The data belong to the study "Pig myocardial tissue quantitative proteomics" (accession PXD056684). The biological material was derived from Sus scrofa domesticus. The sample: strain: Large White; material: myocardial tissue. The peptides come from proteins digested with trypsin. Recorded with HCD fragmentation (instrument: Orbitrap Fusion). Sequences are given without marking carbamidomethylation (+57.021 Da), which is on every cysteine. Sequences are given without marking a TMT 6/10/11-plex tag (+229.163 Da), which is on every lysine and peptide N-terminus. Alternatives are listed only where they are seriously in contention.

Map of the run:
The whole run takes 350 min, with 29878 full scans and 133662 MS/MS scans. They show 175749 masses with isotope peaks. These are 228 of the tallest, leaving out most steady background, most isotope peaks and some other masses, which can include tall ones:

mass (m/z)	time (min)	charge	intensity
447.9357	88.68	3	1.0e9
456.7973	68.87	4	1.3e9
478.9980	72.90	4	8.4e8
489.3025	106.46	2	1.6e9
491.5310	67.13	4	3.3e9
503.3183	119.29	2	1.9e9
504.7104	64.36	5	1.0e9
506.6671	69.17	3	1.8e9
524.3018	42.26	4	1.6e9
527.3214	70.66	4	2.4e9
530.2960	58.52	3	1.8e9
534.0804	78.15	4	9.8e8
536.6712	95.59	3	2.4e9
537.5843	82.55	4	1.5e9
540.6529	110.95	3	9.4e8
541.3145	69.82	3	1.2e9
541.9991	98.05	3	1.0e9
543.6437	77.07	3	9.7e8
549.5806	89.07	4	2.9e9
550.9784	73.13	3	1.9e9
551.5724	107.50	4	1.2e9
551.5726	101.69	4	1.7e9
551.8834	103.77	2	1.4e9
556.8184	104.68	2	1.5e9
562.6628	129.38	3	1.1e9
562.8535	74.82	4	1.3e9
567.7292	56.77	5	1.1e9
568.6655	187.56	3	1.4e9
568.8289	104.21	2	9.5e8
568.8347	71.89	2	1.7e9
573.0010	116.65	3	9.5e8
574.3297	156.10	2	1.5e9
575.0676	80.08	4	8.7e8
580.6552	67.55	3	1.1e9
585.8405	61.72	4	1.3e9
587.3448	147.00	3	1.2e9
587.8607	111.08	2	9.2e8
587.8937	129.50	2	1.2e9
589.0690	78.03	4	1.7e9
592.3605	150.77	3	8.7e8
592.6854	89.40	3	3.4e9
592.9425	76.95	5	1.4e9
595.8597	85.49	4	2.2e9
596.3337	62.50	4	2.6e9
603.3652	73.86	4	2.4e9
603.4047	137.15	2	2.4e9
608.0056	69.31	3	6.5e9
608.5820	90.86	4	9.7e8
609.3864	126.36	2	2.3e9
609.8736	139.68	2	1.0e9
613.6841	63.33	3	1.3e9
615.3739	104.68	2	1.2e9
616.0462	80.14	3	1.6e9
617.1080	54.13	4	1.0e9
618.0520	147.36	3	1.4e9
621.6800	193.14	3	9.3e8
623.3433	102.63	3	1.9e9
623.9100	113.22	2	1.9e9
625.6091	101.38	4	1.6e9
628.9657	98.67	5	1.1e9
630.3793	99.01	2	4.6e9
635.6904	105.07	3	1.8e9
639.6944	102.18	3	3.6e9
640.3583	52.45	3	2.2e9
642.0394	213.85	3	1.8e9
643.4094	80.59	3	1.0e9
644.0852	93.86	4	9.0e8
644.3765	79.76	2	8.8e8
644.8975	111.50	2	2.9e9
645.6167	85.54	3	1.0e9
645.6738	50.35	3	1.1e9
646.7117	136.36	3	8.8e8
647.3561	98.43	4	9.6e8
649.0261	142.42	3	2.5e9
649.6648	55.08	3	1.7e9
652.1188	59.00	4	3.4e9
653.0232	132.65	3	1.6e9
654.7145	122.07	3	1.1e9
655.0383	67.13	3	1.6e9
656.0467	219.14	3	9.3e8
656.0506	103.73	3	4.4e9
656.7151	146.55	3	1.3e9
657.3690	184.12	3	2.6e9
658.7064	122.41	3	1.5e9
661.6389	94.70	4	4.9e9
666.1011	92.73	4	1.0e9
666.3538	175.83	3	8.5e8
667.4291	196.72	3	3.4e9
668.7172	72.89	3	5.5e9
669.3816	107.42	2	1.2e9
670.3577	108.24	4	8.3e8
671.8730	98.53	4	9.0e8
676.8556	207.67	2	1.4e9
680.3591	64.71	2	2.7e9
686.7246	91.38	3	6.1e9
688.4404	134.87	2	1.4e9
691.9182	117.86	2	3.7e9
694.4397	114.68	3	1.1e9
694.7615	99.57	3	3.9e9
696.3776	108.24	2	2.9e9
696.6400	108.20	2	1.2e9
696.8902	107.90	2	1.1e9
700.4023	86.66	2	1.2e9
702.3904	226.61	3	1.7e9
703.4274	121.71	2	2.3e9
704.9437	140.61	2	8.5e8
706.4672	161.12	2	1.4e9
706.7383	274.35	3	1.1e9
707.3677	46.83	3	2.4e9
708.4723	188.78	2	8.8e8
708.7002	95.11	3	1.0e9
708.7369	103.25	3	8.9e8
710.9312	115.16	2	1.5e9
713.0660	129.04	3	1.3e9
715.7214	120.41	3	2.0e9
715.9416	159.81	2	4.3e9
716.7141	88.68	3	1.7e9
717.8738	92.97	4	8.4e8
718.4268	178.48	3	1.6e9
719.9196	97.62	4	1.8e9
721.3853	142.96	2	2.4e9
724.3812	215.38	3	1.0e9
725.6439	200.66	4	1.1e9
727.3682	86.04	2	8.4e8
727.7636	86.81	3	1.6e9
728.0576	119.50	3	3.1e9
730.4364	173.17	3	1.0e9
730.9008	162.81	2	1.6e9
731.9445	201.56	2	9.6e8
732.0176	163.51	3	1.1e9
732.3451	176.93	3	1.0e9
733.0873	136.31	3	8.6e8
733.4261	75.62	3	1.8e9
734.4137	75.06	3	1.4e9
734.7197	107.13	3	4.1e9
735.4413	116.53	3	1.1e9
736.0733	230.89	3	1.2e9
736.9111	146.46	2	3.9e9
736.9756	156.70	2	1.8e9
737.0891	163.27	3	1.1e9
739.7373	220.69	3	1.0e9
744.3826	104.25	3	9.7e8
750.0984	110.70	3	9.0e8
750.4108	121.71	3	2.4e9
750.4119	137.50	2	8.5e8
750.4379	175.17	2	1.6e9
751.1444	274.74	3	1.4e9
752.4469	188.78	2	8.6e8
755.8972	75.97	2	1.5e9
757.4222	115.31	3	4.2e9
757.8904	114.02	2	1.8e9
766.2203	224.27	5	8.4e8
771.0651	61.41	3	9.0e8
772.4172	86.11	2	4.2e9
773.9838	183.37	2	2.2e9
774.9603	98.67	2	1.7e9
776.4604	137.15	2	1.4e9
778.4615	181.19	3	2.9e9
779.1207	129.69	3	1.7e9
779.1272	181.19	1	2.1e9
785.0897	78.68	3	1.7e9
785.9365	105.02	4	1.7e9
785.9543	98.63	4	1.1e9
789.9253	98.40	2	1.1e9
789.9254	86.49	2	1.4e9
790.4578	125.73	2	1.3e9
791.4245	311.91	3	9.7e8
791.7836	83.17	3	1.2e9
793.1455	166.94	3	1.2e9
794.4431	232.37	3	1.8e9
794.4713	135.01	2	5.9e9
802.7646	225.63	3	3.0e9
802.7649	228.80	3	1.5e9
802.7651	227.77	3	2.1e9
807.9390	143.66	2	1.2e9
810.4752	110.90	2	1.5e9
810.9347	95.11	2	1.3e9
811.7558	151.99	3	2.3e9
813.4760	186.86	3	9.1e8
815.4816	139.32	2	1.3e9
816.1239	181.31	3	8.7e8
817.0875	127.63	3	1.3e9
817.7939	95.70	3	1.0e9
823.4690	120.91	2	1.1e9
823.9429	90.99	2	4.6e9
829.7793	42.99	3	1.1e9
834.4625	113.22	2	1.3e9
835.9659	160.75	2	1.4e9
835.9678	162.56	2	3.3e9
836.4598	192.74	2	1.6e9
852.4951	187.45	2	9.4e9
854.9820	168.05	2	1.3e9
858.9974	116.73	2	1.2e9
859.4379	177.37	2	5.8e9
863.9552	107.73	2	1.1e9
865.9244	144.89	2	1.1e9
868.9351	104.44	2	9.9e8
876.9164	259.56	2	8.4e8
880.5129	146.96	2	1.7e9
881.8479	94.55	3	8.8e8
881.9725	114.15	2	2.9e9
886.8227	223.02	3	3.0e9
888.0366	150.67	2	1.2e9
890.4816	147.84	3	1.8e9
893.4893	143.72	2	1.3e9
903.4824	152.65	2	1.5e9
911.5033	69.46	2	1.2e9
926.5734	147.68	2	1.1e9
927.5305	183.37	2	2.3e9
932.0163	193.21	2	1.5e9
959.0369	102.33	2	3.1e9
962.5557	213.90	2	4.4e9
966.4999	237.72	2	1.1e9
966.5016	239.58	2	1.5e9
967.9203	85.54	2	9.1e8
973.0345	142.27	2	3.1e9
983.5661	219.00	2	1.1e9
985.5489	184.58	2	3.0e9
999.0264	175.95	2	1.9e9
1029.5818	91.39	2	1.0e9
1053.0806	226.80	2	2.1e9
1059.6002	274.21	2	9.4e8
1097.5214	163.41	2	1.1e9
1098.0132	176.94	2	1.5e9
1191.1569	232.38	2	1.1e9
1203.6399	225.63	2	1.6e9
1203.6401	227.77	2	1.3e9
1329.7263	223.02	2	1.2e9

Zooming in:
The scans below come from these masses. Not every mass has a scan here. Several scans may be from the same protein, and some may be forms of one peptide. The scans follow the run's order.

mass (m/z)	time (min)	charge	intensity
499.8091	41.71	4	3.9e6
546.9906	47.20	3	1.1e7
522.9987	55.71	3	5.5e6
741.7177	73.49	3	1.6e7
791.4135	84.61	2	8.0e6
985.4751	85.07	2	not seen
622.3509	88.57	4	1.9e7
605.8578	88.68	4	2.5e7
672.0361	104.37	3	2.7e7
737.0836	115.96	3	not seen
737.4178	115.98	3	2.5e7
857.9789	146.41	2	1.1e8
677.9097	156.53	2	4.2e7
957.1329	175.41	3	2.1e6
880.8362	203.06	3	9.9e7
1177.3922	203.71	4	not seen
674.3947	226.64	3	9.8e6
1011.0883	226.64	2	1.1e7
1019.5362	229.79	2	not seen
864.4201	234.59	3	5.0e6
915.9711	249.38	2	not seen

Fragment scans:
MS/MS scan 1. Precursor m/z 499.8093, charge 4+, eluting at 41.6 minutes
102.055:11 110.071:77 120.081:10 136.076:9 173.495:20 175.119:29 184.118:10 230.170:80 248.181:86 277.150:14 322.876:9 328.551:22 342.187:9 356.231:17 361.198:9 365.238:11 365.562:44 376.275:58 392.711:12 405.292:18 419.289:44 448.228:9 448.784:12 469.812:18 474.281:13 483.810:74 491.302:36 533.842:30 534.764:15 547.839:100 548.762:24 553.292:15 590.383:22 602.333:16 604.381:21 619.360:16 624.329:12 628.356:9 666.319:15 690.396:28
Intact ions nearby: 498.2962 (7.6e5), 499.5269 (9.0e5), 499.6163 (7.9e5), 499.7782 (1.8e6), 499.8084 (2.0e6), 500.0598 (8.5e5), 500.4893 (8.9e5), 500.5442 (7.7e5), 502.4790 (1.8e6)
Ranked matches: {"KLHEQLVAQDK": "99%"}
Annotated peaks: 376.275 (y1); 491.302 (y2); 619.360 (y3); 690.396 (y4); 419.289 (b3++); 483.810 (b4++); 322.876 (b4+++); 547.839 (b5++); 365.562 (b5+++); 604.381 (b6++); 602.333 (y3-NH3); 102.055 (imm(E)); 110.071 (imm(H)); 230.170 (intact tag)

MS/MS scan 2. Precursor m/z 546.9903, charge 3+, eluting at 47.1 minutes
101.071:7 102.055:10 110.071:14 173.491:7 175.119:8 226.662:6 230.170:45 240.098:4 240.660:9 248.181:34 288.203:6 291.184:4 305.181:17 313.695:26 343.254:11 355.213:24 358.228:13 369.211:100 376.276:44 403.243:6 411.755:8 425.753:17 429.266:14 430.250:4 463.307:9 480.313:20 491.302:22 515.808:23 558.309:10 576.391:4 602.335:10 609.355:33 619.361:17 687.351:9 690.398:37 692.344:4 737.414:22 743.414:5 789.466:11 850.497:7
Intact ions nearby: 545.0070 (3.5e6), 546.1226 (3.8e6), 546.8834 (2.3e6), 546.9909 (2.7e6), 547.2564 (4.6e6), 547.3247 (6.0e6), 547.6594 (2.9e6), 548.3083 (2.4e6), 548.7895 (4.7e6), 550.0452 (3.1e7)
Compared with scan 1, the neutral mass is about 357.26 Da lighter. The peaks in common include that scan's y1, y2, y3 and y4. Shifted by that mass, divided by the ion's charge: that scan's b3++ to 240.660 (b2++ here), b4++ to 305.181 (b3++ here), b5++ to 369.211 (b4++ here), b6++ to 425.753 (b5++ here).
Ranked matches: {"LHEQLVAQDK": "99%"}
Annotated peaks: 376.276 (y1); 491.302 (y2); 619.361 (y3); 690.398 (y4); 789.466 (y5); 515.808 (y7++); 343.254 (b1); 480.313 (b2); 240.660 (b2++); 609.355 (b3); 305.181 (b3++); 737.414 (b4); 369.211 (b4++); 850.497 (b5); 425.753 (b5++); 602.335 (y3-NH3); 101.071 (imm(Q)); 102.055 (imm(E)); 110.071 (imm(H)); 230.170 (intact tag)

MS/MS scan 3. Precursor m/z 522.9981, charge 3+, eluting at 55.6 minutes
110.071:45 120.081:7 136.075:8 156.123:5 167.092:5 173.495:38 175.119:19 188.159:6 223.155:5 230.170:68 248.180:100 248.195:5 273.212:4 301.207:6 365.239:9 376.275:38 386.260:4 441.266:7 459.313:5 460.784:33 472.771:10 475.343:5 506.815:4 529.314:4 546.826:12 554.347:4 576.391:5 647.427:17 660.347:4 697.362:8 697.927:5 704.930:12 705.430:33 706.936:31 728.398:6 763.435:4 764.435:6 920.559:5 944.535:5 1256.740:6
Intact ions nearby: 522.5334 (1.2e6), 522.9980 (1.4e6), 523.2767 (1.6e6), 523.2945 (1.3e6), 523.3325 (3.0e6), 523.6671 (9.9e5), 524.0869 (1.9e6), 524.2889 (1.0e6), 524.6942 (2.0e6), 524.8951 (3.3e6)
Ranked matches: {"AKFDATVK": "99%"}
Annotated peaks: 376.275 (y1); 475.343 (y2); 576.391 (y3); 647.427 (y4); 301.207 (b1); 920.559 (b4); 460.784 (b4++); 546.826 (b6++); 273.212 (a1); 120.081 (imm(F)); 230.170 (intact tag)

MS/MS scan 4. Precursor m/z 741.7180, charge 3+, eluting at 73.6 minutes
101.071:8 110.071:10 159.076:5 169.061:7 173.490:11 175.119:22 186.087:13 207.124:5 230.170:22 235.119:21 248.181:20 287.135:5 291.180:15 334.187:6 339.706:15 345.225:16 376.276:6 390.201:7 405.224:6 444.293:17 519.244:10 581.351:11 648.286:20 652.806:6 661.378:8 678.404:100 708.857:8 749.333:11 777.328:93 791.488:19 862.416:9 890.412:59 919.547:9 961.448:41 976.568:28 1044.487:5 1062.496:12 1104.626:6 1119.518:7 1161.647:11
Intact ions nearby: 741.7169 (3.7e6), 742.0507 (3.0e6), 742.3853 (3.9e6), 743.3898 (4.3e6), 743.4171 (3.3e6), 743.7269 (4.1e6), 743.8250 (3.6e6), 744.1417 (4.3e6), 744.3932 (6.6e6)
Ranked matches: {"CEEELATGQGQLPHVAVR": "99%"}
Annotated peaks: 175.119 (y1); 345.225 (y3); 444.293 (y4); 581.351 (y5); 291.180 (y5++); 678.404 (y6); 339.706 (y6++); 791.488 (y7); 919.547 (y8); 976.568 (y9); 1104.626 (y10); 1161.647 (y11); 390.201 (b1); 519.244 (b2); 648.286 (b3); 777.328 (b4); 890.412 (b5); 961.448 (b6); 1062.496 (b7); 1119.518 (b8); 661.378 (y6-NH3); 1044.487 (b7-H2O); 749.333 (a4); 862.416 (a5); 159.076 (internal TG); 186.087 (internal GQ); 207.124 (internal PH-CO); 235.119 (internal PH); 287.135 (internal TGQ); 334.187 (internal PHV); 405.224 (internal PHVA); 101.071 (imm(Q)); 110.071 (imm(H)); 230.170 (intact tag)

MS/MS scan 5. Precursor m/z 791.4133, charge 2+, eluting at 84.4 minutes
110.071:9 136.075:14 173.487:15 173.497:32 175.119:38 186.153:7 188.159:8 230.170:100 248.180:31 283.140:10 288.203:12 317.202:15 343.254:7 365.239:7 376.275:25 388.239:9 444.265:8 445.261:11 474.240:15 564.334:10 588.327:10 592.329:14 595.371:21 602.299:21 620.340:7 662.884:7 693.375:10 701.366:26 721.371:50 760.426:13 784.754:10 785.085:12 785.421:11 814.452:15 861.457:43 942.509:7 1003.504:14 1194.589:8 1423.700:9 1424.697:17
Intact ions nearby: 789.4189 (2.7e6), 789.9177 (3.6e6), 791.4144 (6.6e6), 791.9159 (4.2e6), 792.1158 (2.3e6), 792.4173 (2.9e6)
Ranked matches: {"SAGFEPGQYLQR": "98%"}
Annotated peaks: 175.119 (y1); 861.457 (y7); 1194.589 (y10); 317.202 (b1); 388.239 (b2); 445.261 (b3); 592.329 (b4); 721.371 (b5); 1003.504 (b8); 564.334 (a4); 693.375 (a5); 283.140 (internal PGQ); 136.075 (imm(Y)); 230.170 (intact tag)

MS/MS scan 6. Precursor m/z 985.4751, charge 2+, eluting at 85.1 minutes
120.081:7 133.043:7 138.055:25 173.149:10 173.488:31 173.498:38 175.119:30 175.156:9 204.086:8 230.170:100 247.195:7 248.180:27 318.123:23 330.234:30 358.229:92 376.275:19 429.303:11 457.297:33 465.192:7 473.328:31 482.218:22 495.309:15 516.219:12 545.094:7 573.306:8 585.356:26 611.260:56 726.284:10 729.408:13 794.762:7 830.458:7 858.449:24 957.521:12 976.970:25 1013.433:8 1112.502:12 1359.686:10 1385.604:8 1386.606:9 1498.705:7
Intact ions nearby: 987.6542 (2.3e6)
Ranked matches: {"QVQGSEVSSIDEFCR": "99%"}
Annotated peaks: 175.119 (y1); 482.218 (y3); 611.260 (y4); 726.284 (y5); 1013.433 (y8); 1112.502 (y9); 1385.604 (y12); 358.229 (b1); 457.297 (b2); 585.356 (b3); 729.408 (b5); 858.449 (b6); 957.521 (b7); 1359.686 (b11); 318.123 (y2-NH3); 465.192 (y3-NH3); 330.234 (a1); 429.303 (a2); 830.458 (a6); 976.970 (precursor-NH3++); 120.081 (imm(F)); 133.043 (imm(C(cam))); 230.170 (intact tag); 1386.606 (y12 isotope)

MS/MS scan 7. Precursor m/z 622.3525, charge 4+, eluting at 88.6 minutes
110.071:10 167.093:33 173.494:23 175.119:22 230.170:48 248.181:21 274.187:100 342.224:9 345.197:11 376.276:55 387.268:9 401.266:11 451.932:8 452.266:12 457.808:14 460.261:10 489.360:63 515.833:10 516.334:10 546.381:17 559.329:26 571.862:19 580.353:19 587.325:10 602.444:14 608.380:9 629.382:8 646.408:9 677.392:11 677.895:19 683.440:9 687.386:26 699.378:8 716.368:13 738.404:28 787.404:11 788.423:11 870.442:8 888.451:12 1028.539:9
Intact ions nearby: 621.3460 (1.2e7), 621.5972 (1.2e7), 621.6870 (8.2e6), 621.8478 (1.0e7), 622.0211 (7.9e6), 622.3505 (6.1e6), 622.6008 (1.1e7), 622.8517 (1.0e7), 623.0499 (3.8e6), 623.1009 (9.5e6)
Ranked matches: {"DKVILDCELSRPNVDVR": "75%"}
Annotated peaks: 175.119 (y1); 274.187 (y2); 699.378 (y6); 345.197 (b1); 401.266 (b3++); 457.808 (b4++); 571.862 (b6++); 738.404 (b15+++); 230.170 (intact tag)

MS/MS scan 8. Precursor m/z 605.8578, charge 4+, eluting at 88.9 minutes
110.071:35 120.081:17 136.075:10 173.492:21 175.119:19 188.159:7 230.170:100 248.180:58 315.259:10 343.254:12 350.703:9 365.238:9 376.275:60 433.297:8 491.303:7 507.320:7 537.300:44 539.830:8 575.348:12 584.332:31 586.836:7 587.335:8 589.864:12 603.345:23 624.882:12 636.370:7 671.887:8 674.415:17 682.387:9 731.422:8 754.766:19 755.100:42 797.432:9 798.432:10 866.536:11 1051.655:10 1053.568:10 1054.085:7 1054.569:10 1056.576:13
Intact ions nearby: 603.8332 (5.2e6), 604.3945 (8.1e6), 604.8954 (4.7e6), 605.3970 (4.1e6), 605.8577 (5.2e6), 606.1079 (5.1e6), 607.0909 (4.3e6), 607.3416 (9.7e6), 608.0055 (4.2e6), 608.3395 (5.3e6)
Ranked matches: {"FSRPLQDVVATEKDK": "90%"}
Annotated peaks: 376.275 (y1); 491.303 (y2); 539.830 (y5++); 575.348 (y6++); 624.882 (y7++); 674.415 (y8++); 537.300 (b7++); 586.836 (b8++); 636.370 (b9++); 671.887 (b10++); 682.387 (b14+++); 603.345 (b3-NH3); 350.703 (b4-NH3++); 1056.576 (b7-NH3); 120.081 (imm(F)); 230.170 (intact tag); 587.335 (b8++ isotope)

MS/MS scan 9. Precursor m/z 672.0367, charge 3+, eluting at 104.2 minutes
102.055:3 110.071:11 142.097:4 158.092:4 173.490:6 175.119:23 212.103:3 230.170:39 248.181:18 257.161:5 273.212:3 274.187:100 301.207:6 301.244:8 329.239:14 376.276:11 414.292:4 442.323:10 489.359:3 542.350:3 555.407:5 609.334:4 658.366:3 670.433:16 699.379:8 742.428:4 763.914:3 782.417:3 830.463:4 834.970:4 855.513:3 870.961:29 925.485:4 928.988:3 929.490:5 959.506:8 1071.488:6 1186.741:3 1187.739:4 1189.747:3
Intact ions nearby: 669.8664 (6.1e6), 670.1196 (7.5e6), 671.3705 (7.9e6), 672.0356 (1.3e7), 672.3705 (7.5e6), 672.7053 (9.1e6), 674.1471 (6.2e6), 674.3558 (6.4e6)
Ranked matches: {"VILDCELSRPNVDVR": "99%"}
Annotated peaks: 175.119 (y1); 274.187 (y2); 699.379 (y6); 329.239 (b1); 442.323 (b2); 555.407 (b3); 670.433 (b4); 830.463 (b5); 959.506 (b6); 658.366 (b9++); 763.914 (b11++); 870.961 (b13++); 158.092 (y1-NH3); 257.161 (y2-NH3); 925.485 (y8-NH3); 301.244 (a1); 212.103 (internal PN); 102.055 (imm(E)); 230.170 (intact tag)

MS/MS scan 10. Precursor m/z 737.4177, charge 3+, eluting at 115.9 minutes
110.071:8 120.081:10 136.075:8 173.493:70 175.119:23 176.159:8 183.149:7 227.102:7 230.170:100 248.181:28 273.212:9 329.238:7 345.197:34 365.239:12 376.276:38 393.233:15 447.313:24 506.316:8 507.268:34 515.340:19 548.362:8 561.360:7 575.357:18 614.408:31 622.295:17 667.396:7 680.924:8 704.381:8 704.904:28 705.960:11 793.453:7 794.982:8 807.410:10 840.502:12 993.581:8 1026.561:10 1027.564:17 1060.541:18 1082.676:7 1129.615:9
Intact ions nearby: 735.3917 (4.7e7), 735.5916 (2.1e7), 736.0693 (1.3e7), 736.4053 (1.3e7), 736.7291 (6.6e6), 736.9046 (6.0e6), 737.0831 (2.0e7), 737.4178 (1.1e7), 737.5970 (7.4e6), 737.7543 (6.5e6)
Ranked matches: {"YLSAQKPLLDDGQFR as its M+1 isotope": "90%"}
Annotated peaks: 175.119 (y1); 507.268 (y4); 622.295 (y5); 1060.541 (y9); 393.233 (b1); 506.316 (b2); 575.357 (b6++); 365.239 (a1); 120.081 (imm(F)); 136.075 (imm(Y)); 230.170 (intact tag)

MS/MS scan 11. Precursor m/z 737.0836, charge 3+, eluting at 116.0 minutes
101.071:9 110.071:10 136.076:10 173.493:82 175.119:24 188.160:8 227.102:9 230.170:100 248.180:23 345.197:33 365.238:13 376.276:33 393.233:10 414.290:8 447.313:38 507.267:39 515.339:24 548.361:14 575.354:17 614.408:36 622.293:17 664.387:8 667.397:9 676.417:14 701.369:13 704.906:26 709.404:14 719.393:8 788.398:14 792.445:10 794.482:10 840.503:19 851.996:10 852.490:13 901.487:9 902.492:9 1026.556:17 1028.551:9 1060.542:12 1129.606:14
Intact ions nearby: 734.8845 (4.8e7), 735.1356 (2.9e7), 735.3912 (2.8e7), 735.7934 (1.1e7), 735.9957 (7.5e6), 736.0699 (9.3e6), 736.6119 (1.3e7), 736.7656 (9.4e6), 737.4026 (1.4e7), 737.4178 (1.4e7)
Ranked matches: {"YLSAQKPLLDDGQFR": "99%"}
Annotated peaks: 175.119 (y1); 507.267 (y4); 622.293 (y5); 1060.542 (y9); 709.404 (y10++); 393.233 (b1); 664.387 (b4); 792.445 (b5); 575.354 (b6++); 794.482 (b10++); 851.996 (b11++); 365.238 (a1); 101.071 (imm(Q)); 136.076 (imm(Y)); 230.170 (intact tag)
Probable second peptide in the scan: DIQDSLTVSNEVQTAK (3+, m/z 736.07): 376.276 (y1); 447.313 (y2); 548.361 (y3); 676.417 (y4); 701.369 (b4); 788.398 (b5); 901.487 (b6)

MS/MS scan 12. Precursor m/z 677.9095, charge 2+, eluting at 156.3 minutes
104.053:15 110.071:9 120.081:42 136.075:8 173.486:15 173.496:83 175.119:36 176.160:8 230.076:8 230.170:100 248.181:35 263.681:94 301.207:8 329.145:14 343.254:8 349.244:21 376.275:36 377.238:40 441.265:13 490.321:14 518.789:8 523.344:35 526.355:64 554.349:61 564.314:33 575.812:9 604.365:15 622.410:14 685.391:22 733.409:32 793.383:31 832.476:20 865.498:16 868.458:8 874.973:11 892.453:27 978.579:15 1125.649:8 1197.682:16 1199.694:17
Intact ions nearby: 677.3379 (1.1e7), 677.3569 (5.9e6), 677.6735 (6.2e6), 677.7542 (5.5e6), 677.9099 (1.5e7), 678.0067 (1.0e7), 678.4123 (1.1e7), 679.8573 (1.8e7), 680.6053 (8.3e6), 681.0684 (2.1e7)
Ranked matches: {"FLNEVFK": "99%"}
Annotated peaks: 376.275 (y1); 523.344 (y2); 622.410 (y3); 865.498 (y5); 978.579 (y6); 377.238 (b1); 490.321 (b2); 604.365 (b3); 733.409 (b4); 832.476 (b5); 349.244 (a1); 120.081 (imm(F)); 230.170 (intact tag)

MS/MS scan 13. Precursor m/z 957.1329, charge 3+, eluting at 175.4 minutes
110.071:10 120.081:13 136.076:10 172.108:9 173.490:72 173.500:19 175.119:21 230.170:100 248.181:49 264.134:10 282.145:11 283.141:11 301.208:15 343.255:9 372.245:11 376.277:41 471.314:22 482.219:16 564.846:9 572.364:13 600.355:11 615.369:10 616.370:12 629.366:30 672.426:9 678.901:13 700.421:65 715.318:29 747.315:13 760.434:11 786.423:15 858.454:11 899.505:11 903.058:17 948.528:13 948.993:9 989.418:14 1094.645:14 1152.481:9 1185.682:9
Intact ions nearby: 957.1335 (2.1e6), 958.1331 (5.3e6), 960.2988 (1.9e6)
Ranked matches: {"LQTQPPSLPGQPPM[+15.9949]YSGTFDCFR": "90%"}
Annotated peaks: 175.119 (y1); 482.219 (y3); 989.418 (y8); 1152.481 (y9); 747.315 (y12++); 343.255 (b1); 471.314 (b2); 572.364 (b3); 700.421 (b4); 1094.645 (b8); 715.318 (y12-CH4SO++); 672.426 (a4); 264.134 (internal PPS-H2O); 282.145 (internal PPS); 283.141 (internal PGQ); 120.081 (imm(F)); 136.076 (imm(Y)); 230.170 (intact tag)

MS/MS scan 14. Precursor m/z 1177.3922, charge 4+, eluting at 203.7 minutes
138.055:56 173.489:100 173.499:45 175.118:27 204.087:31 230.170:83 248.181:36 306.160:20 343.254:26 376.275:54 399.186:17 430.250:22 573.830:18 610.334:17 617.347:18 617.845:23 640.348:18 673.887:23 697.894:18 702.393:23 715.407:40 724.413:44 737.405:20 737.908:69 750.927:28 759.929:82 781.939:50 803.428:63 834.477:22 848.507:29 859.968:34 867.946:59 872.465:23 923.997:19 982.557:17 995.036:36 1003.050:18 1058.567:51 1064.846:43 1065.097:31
Ranked matches: {"QKGDTSASITAPTEAAQIISAAGDTLSVPAPVVQHEESIK as its M+1 isotope": "90%"}
Annotated peaks: 376.275 (y1); 834.477 (y5); 697.894 (y10++); 781.939 (y12++); 573.830 (b7++); 617.347 (b8++); 673.887 (b9++); 724.413 (b10++); 759.929 (b11++); 1058.567 (b17++); 715.407 (b10-H2O++); 750.927 (b11-H2O++); 399.186 (internal APTE); 230.170 (intact tag); 617.845 (b8++ isotope)

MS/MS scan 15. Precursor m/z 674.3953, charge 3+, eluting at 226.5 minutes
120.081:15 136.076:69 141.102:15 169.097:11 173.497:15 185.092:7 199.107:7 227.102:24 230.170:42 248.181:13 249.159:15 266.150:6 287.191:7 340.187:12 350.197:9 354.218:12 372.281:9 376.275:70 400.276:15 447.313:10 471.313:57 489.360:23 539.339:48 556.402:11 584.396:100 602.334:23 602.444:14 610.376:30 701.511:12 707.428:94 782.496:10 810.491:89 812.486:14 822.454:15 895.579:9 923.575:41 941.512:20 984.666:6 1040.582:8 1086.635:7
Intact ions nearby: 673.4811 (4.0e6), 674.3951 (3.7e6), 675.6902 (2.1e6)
Ranked matches: {"GIALPELYLDPAYK": "99%"}
Annotated peaks: 376.275 (y1); 539.339 (y2); 610.376 (y3); 707.428 (y4); 354.218 (y4++); 822.454 (y5); 287.191 (b1); 400.276 (b2); 471.313 (b3); 584.396 (b4); 810.491 (b6); 923.575 (b7); 1086.635 (b8); 372.281 (a2); 556.402 (a4); 782.496 (a6); 895.579 (a7); 141.102 (internal PA-CO); 169.097 (internal PA); 199.107 (internal PE-CO); 227.102 (internal PE); 340.187 (internal LPE); 136.076 (imm(Y)); 230.170 (intact tag)

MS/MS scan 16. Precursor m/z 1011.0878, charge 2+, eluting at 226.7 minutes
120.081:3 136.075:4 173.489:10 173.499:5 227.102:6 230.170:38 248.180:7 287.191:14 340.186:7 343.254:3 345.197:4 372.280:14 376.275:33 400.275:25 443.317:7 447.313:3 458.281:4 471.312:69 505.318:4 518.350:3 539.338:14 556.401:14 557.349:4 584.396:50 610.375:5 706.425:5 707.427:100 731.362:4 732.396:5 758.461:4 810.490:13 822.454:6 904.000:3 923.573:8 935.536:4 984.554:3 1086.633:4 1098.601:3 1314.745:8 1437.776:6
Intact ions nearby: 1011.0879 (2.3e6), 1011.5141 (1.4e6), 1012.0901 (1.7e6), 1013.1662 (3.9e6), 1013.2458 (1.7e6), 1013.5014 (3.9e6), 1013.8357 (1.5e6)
Same neutral mass as scan 15, in a different charge state and at about the same time. Recurring here: that scan's b6, b7, b8, y1, y2, y3, y4 and y5.
Ranked matches: {"GIALPELYLDPAYK": "99%"}
Annotated peaks: 376.275 (y1); 539.338 (y2); 610.375 (y3); 707.427 (y4); 822.454 (y5); 935.536 (y6); 1098.601 (y7); 1437.776 (y10); 287.191 (b1); 400.275 (b2); 471.312 (b3); 584.396 (b4); 810.490 (b6); 923.573 (b7); 1086.633 (b8); 1314.745 (b10); 372.280 (a2); 443.317 (a3); 556.401 (a4); 227.102 (internal PE); 340.186 (internal LPE); 731.362 (internal PELYLD); 136.075 (imm(Y)); 230.170 (intact tag)

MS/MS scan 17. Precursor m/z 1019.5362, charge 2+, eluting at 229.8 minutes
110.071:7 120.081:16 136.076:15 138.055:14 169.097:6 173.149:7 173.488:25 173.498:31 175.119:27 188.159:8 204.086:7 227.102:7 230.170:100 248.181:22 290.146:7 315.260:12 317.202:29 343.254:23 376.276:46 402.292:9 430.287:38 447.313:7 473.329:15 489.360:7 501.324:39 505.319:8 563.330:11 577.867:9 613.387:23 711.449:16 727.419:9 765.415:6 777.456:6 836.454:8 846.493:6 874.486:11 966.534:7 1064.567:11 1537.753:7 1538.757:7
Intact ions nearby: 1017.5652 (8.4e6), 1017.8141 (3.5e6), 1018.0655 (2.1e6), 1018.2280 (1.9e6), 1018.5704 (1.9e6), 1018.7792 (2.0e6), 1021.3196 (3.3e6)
Ranked matches: {"SLAPEFPLAYLTSEDR": "90%"}
Annotated peaks: 175.119 (y1); 290.146 (y2); 1537.753 (y13); 317.202 (b1); 430.287 (b2); 501.324 (b3); 727.419 (b5); 874.486 (b6); 402.292 (a2); 473.329 (a3); 846.493 (a6); 120.081 (imm(F)); 136.076 (imm(Y)); 230.170 (intact tag); 1538.757 (y13 isotope)

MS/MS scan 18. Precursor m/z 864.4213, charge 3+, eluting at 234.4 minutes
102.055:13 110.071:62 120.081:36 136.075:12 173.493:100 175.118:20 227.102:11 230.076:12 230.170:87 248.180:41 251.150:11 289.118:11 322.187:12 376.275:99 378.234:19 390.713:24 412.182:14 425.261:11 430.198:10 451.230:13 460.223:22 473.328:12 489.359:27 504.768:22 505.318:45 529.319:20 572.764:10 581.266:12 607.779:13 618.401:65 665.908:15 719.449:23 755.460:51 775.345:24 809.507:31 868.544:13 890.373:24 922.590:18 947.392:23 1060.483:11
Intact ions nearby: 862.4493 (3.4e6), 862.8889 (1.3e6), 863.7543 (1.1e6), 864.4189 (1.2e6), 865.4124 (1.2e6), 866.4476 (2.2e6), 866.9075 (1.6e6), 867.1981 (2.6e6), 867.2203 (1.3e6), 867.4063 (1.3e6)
Ranked matches: {"DDWEN[+0.9840]GLTAMECALHLEK": "99%"}
Annotated peaks: 376.275 (y1); 505.318 (y2); 618.401 (y3); 755.460 (y4); 378.234 (y4++); 868.544 (y5); 460.223 (b2); 775.345 (b4); 890.373 (b5); 947.392 (b6); 1060.483 (b7); 251.150 (internal LH); 322.187 (internal ALH); 102.055 (imm(E)); 110.071 (imm(H)); 230.170 (intact tag)

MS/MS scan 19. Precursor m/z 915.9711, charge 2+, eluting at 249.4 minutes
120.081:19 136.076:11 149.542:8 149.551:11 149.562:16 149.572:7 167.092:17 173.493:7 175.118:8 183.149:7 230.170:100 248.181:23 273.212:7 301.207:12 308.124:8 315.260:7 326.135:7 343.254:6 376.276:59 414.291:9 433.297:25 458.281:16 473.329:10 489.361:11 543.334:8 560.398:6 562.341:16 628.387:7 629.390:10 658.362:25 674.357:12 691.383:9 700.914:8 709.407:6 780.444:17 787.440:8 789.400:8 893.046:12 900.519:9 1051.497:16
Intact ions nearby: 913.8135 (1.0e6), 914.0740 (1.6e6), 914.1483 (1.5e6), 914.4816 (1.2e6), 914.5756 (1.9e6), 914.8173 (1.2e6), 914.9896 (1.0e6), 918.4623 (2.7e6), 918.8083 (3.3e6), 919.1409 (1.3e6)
Ranked matches: {"ALEDMFDAFEGK": "99%"}
Annotated peaks: 376.276 (y1); 433.297 (y2); 562.341 (y3); 709.407 (y4); 780.444 (y5); 301.207 (b1); 414.291 (b2); 543.334 (b3); 658.362 (b4); 789.400 (b5); 1051.497 (b7); 273.212 (a1); 120.081 (imm(F)); 230.170 (intact tag)

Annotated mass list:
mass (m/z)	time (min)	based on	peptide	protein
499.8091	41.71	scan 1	KLHEQLVAQDK	Carnitine O-palmitoyltransferase 2, mitochondrial (A0A8D1I9E8)
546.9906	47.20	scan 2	LHEQLVAQDK	Carnitine O-palmitoyltransferase 2, mitochondrial (A0A8D1I9E8)
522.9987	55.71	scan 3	AKFDATVK	Carnitine O-palmitoyltransferase 2, mitochondrial (A0A8D1I9E8)
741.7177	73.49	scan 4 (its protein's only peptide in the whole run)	CEEELATGQGQLPHVAVR	MICOS complex subunit MIC25 (A0A8D1KBG3) (rests on one peptide)
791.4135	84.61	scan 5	SAGFEPGQYLQR	Carnitine O-palmitoyltransferase 2, mitochondrial (A0A8D1I9E8)
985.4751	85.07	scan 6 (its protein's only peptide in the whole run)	QVQGSEVSSIDEFCR	VPS28 (rests on one peptide)
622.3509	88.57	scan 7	DKVILDCELSRPNVDVR (uncertain)	OBSCN, if the peptide is right
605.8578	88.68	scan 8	FSRPLQDVVATEKDK	OBSCN
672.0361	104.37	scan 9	VILDCELSRPNVDVR	OBSCN
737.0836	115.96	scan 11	YLSAQKPLLDDGQFR	Carnitine O-palmitoyltransferase 2, mitochondrial (A0A8D1I9E8)
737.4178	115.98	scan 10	YLSAQKPLLDDGQFR as its M+1 isotope	Carnitine O-palmitoyltransferase 2, mitochondrial (A0A8D1I9E8)
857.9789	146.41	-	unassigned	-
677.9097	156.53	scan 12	FLNEVFK	Carnitine O-palmitoyltransferase 2, mitochondrial (A0A8D1I9E8)
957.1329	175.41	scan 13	LQTQPPSLPGQPPM[+15.9949]YSGTFDCFR	SLC25A20
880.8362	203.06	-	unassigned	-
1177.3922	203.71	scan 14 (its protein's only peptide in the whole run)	QKGDTSASITAPTEAAQIISAAGDTLSVPAPVVQHEESIK as its M+1 isotope	MICOS complex subunit MIC60 (A0A481C5P1) (rests on one peptide)
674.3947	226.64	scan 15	GIALPELYLDPAYK	Carnitine O-palmitoyltransferase 2, mitochondrial (A0A8D1I9E8)
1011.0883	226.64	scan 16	GIALPELYLDPAYK	Carnitine O-palmitoyltransferase 2, mitochondrial (A0A8D1I9E8)
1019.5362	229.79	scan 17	SLAPEFPLAYLTSEDR	Carnitine O-palmitoyltransferase 2, mitochondrial (A0A8D1I9E8)
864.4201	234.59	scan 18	DDWEN[+0.9840]GLTAMECALHLEK	Ferritin (A0A8D0ZW07)
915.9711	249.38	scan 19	ALEDMFDAFEGK	Carnitine O-palmitoyltransferase 2, mitochondrial (A0A8D1I9E8)

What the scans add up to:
- Scans 1, 2, 3, 5, 10, 11, 12, 15, 16, 17 and 19: 9 peptides of Carnitine O-palmitoyltransferase 2, mitochondrial (A0A8D1I9E8). These scans cover residues 26-37, 64-78, 94-104, 281-296, 383-389, 432-439, 567-580 and 643-654 of its 658 residues.
- Scans 8 and 9: 2 peptides of non-specific serine/threonine protein kinase (OBSCN, A0A5G2QZ79). These scans cover residues 2480-2509 of its 7182 residues. Scan 7 may belong here too.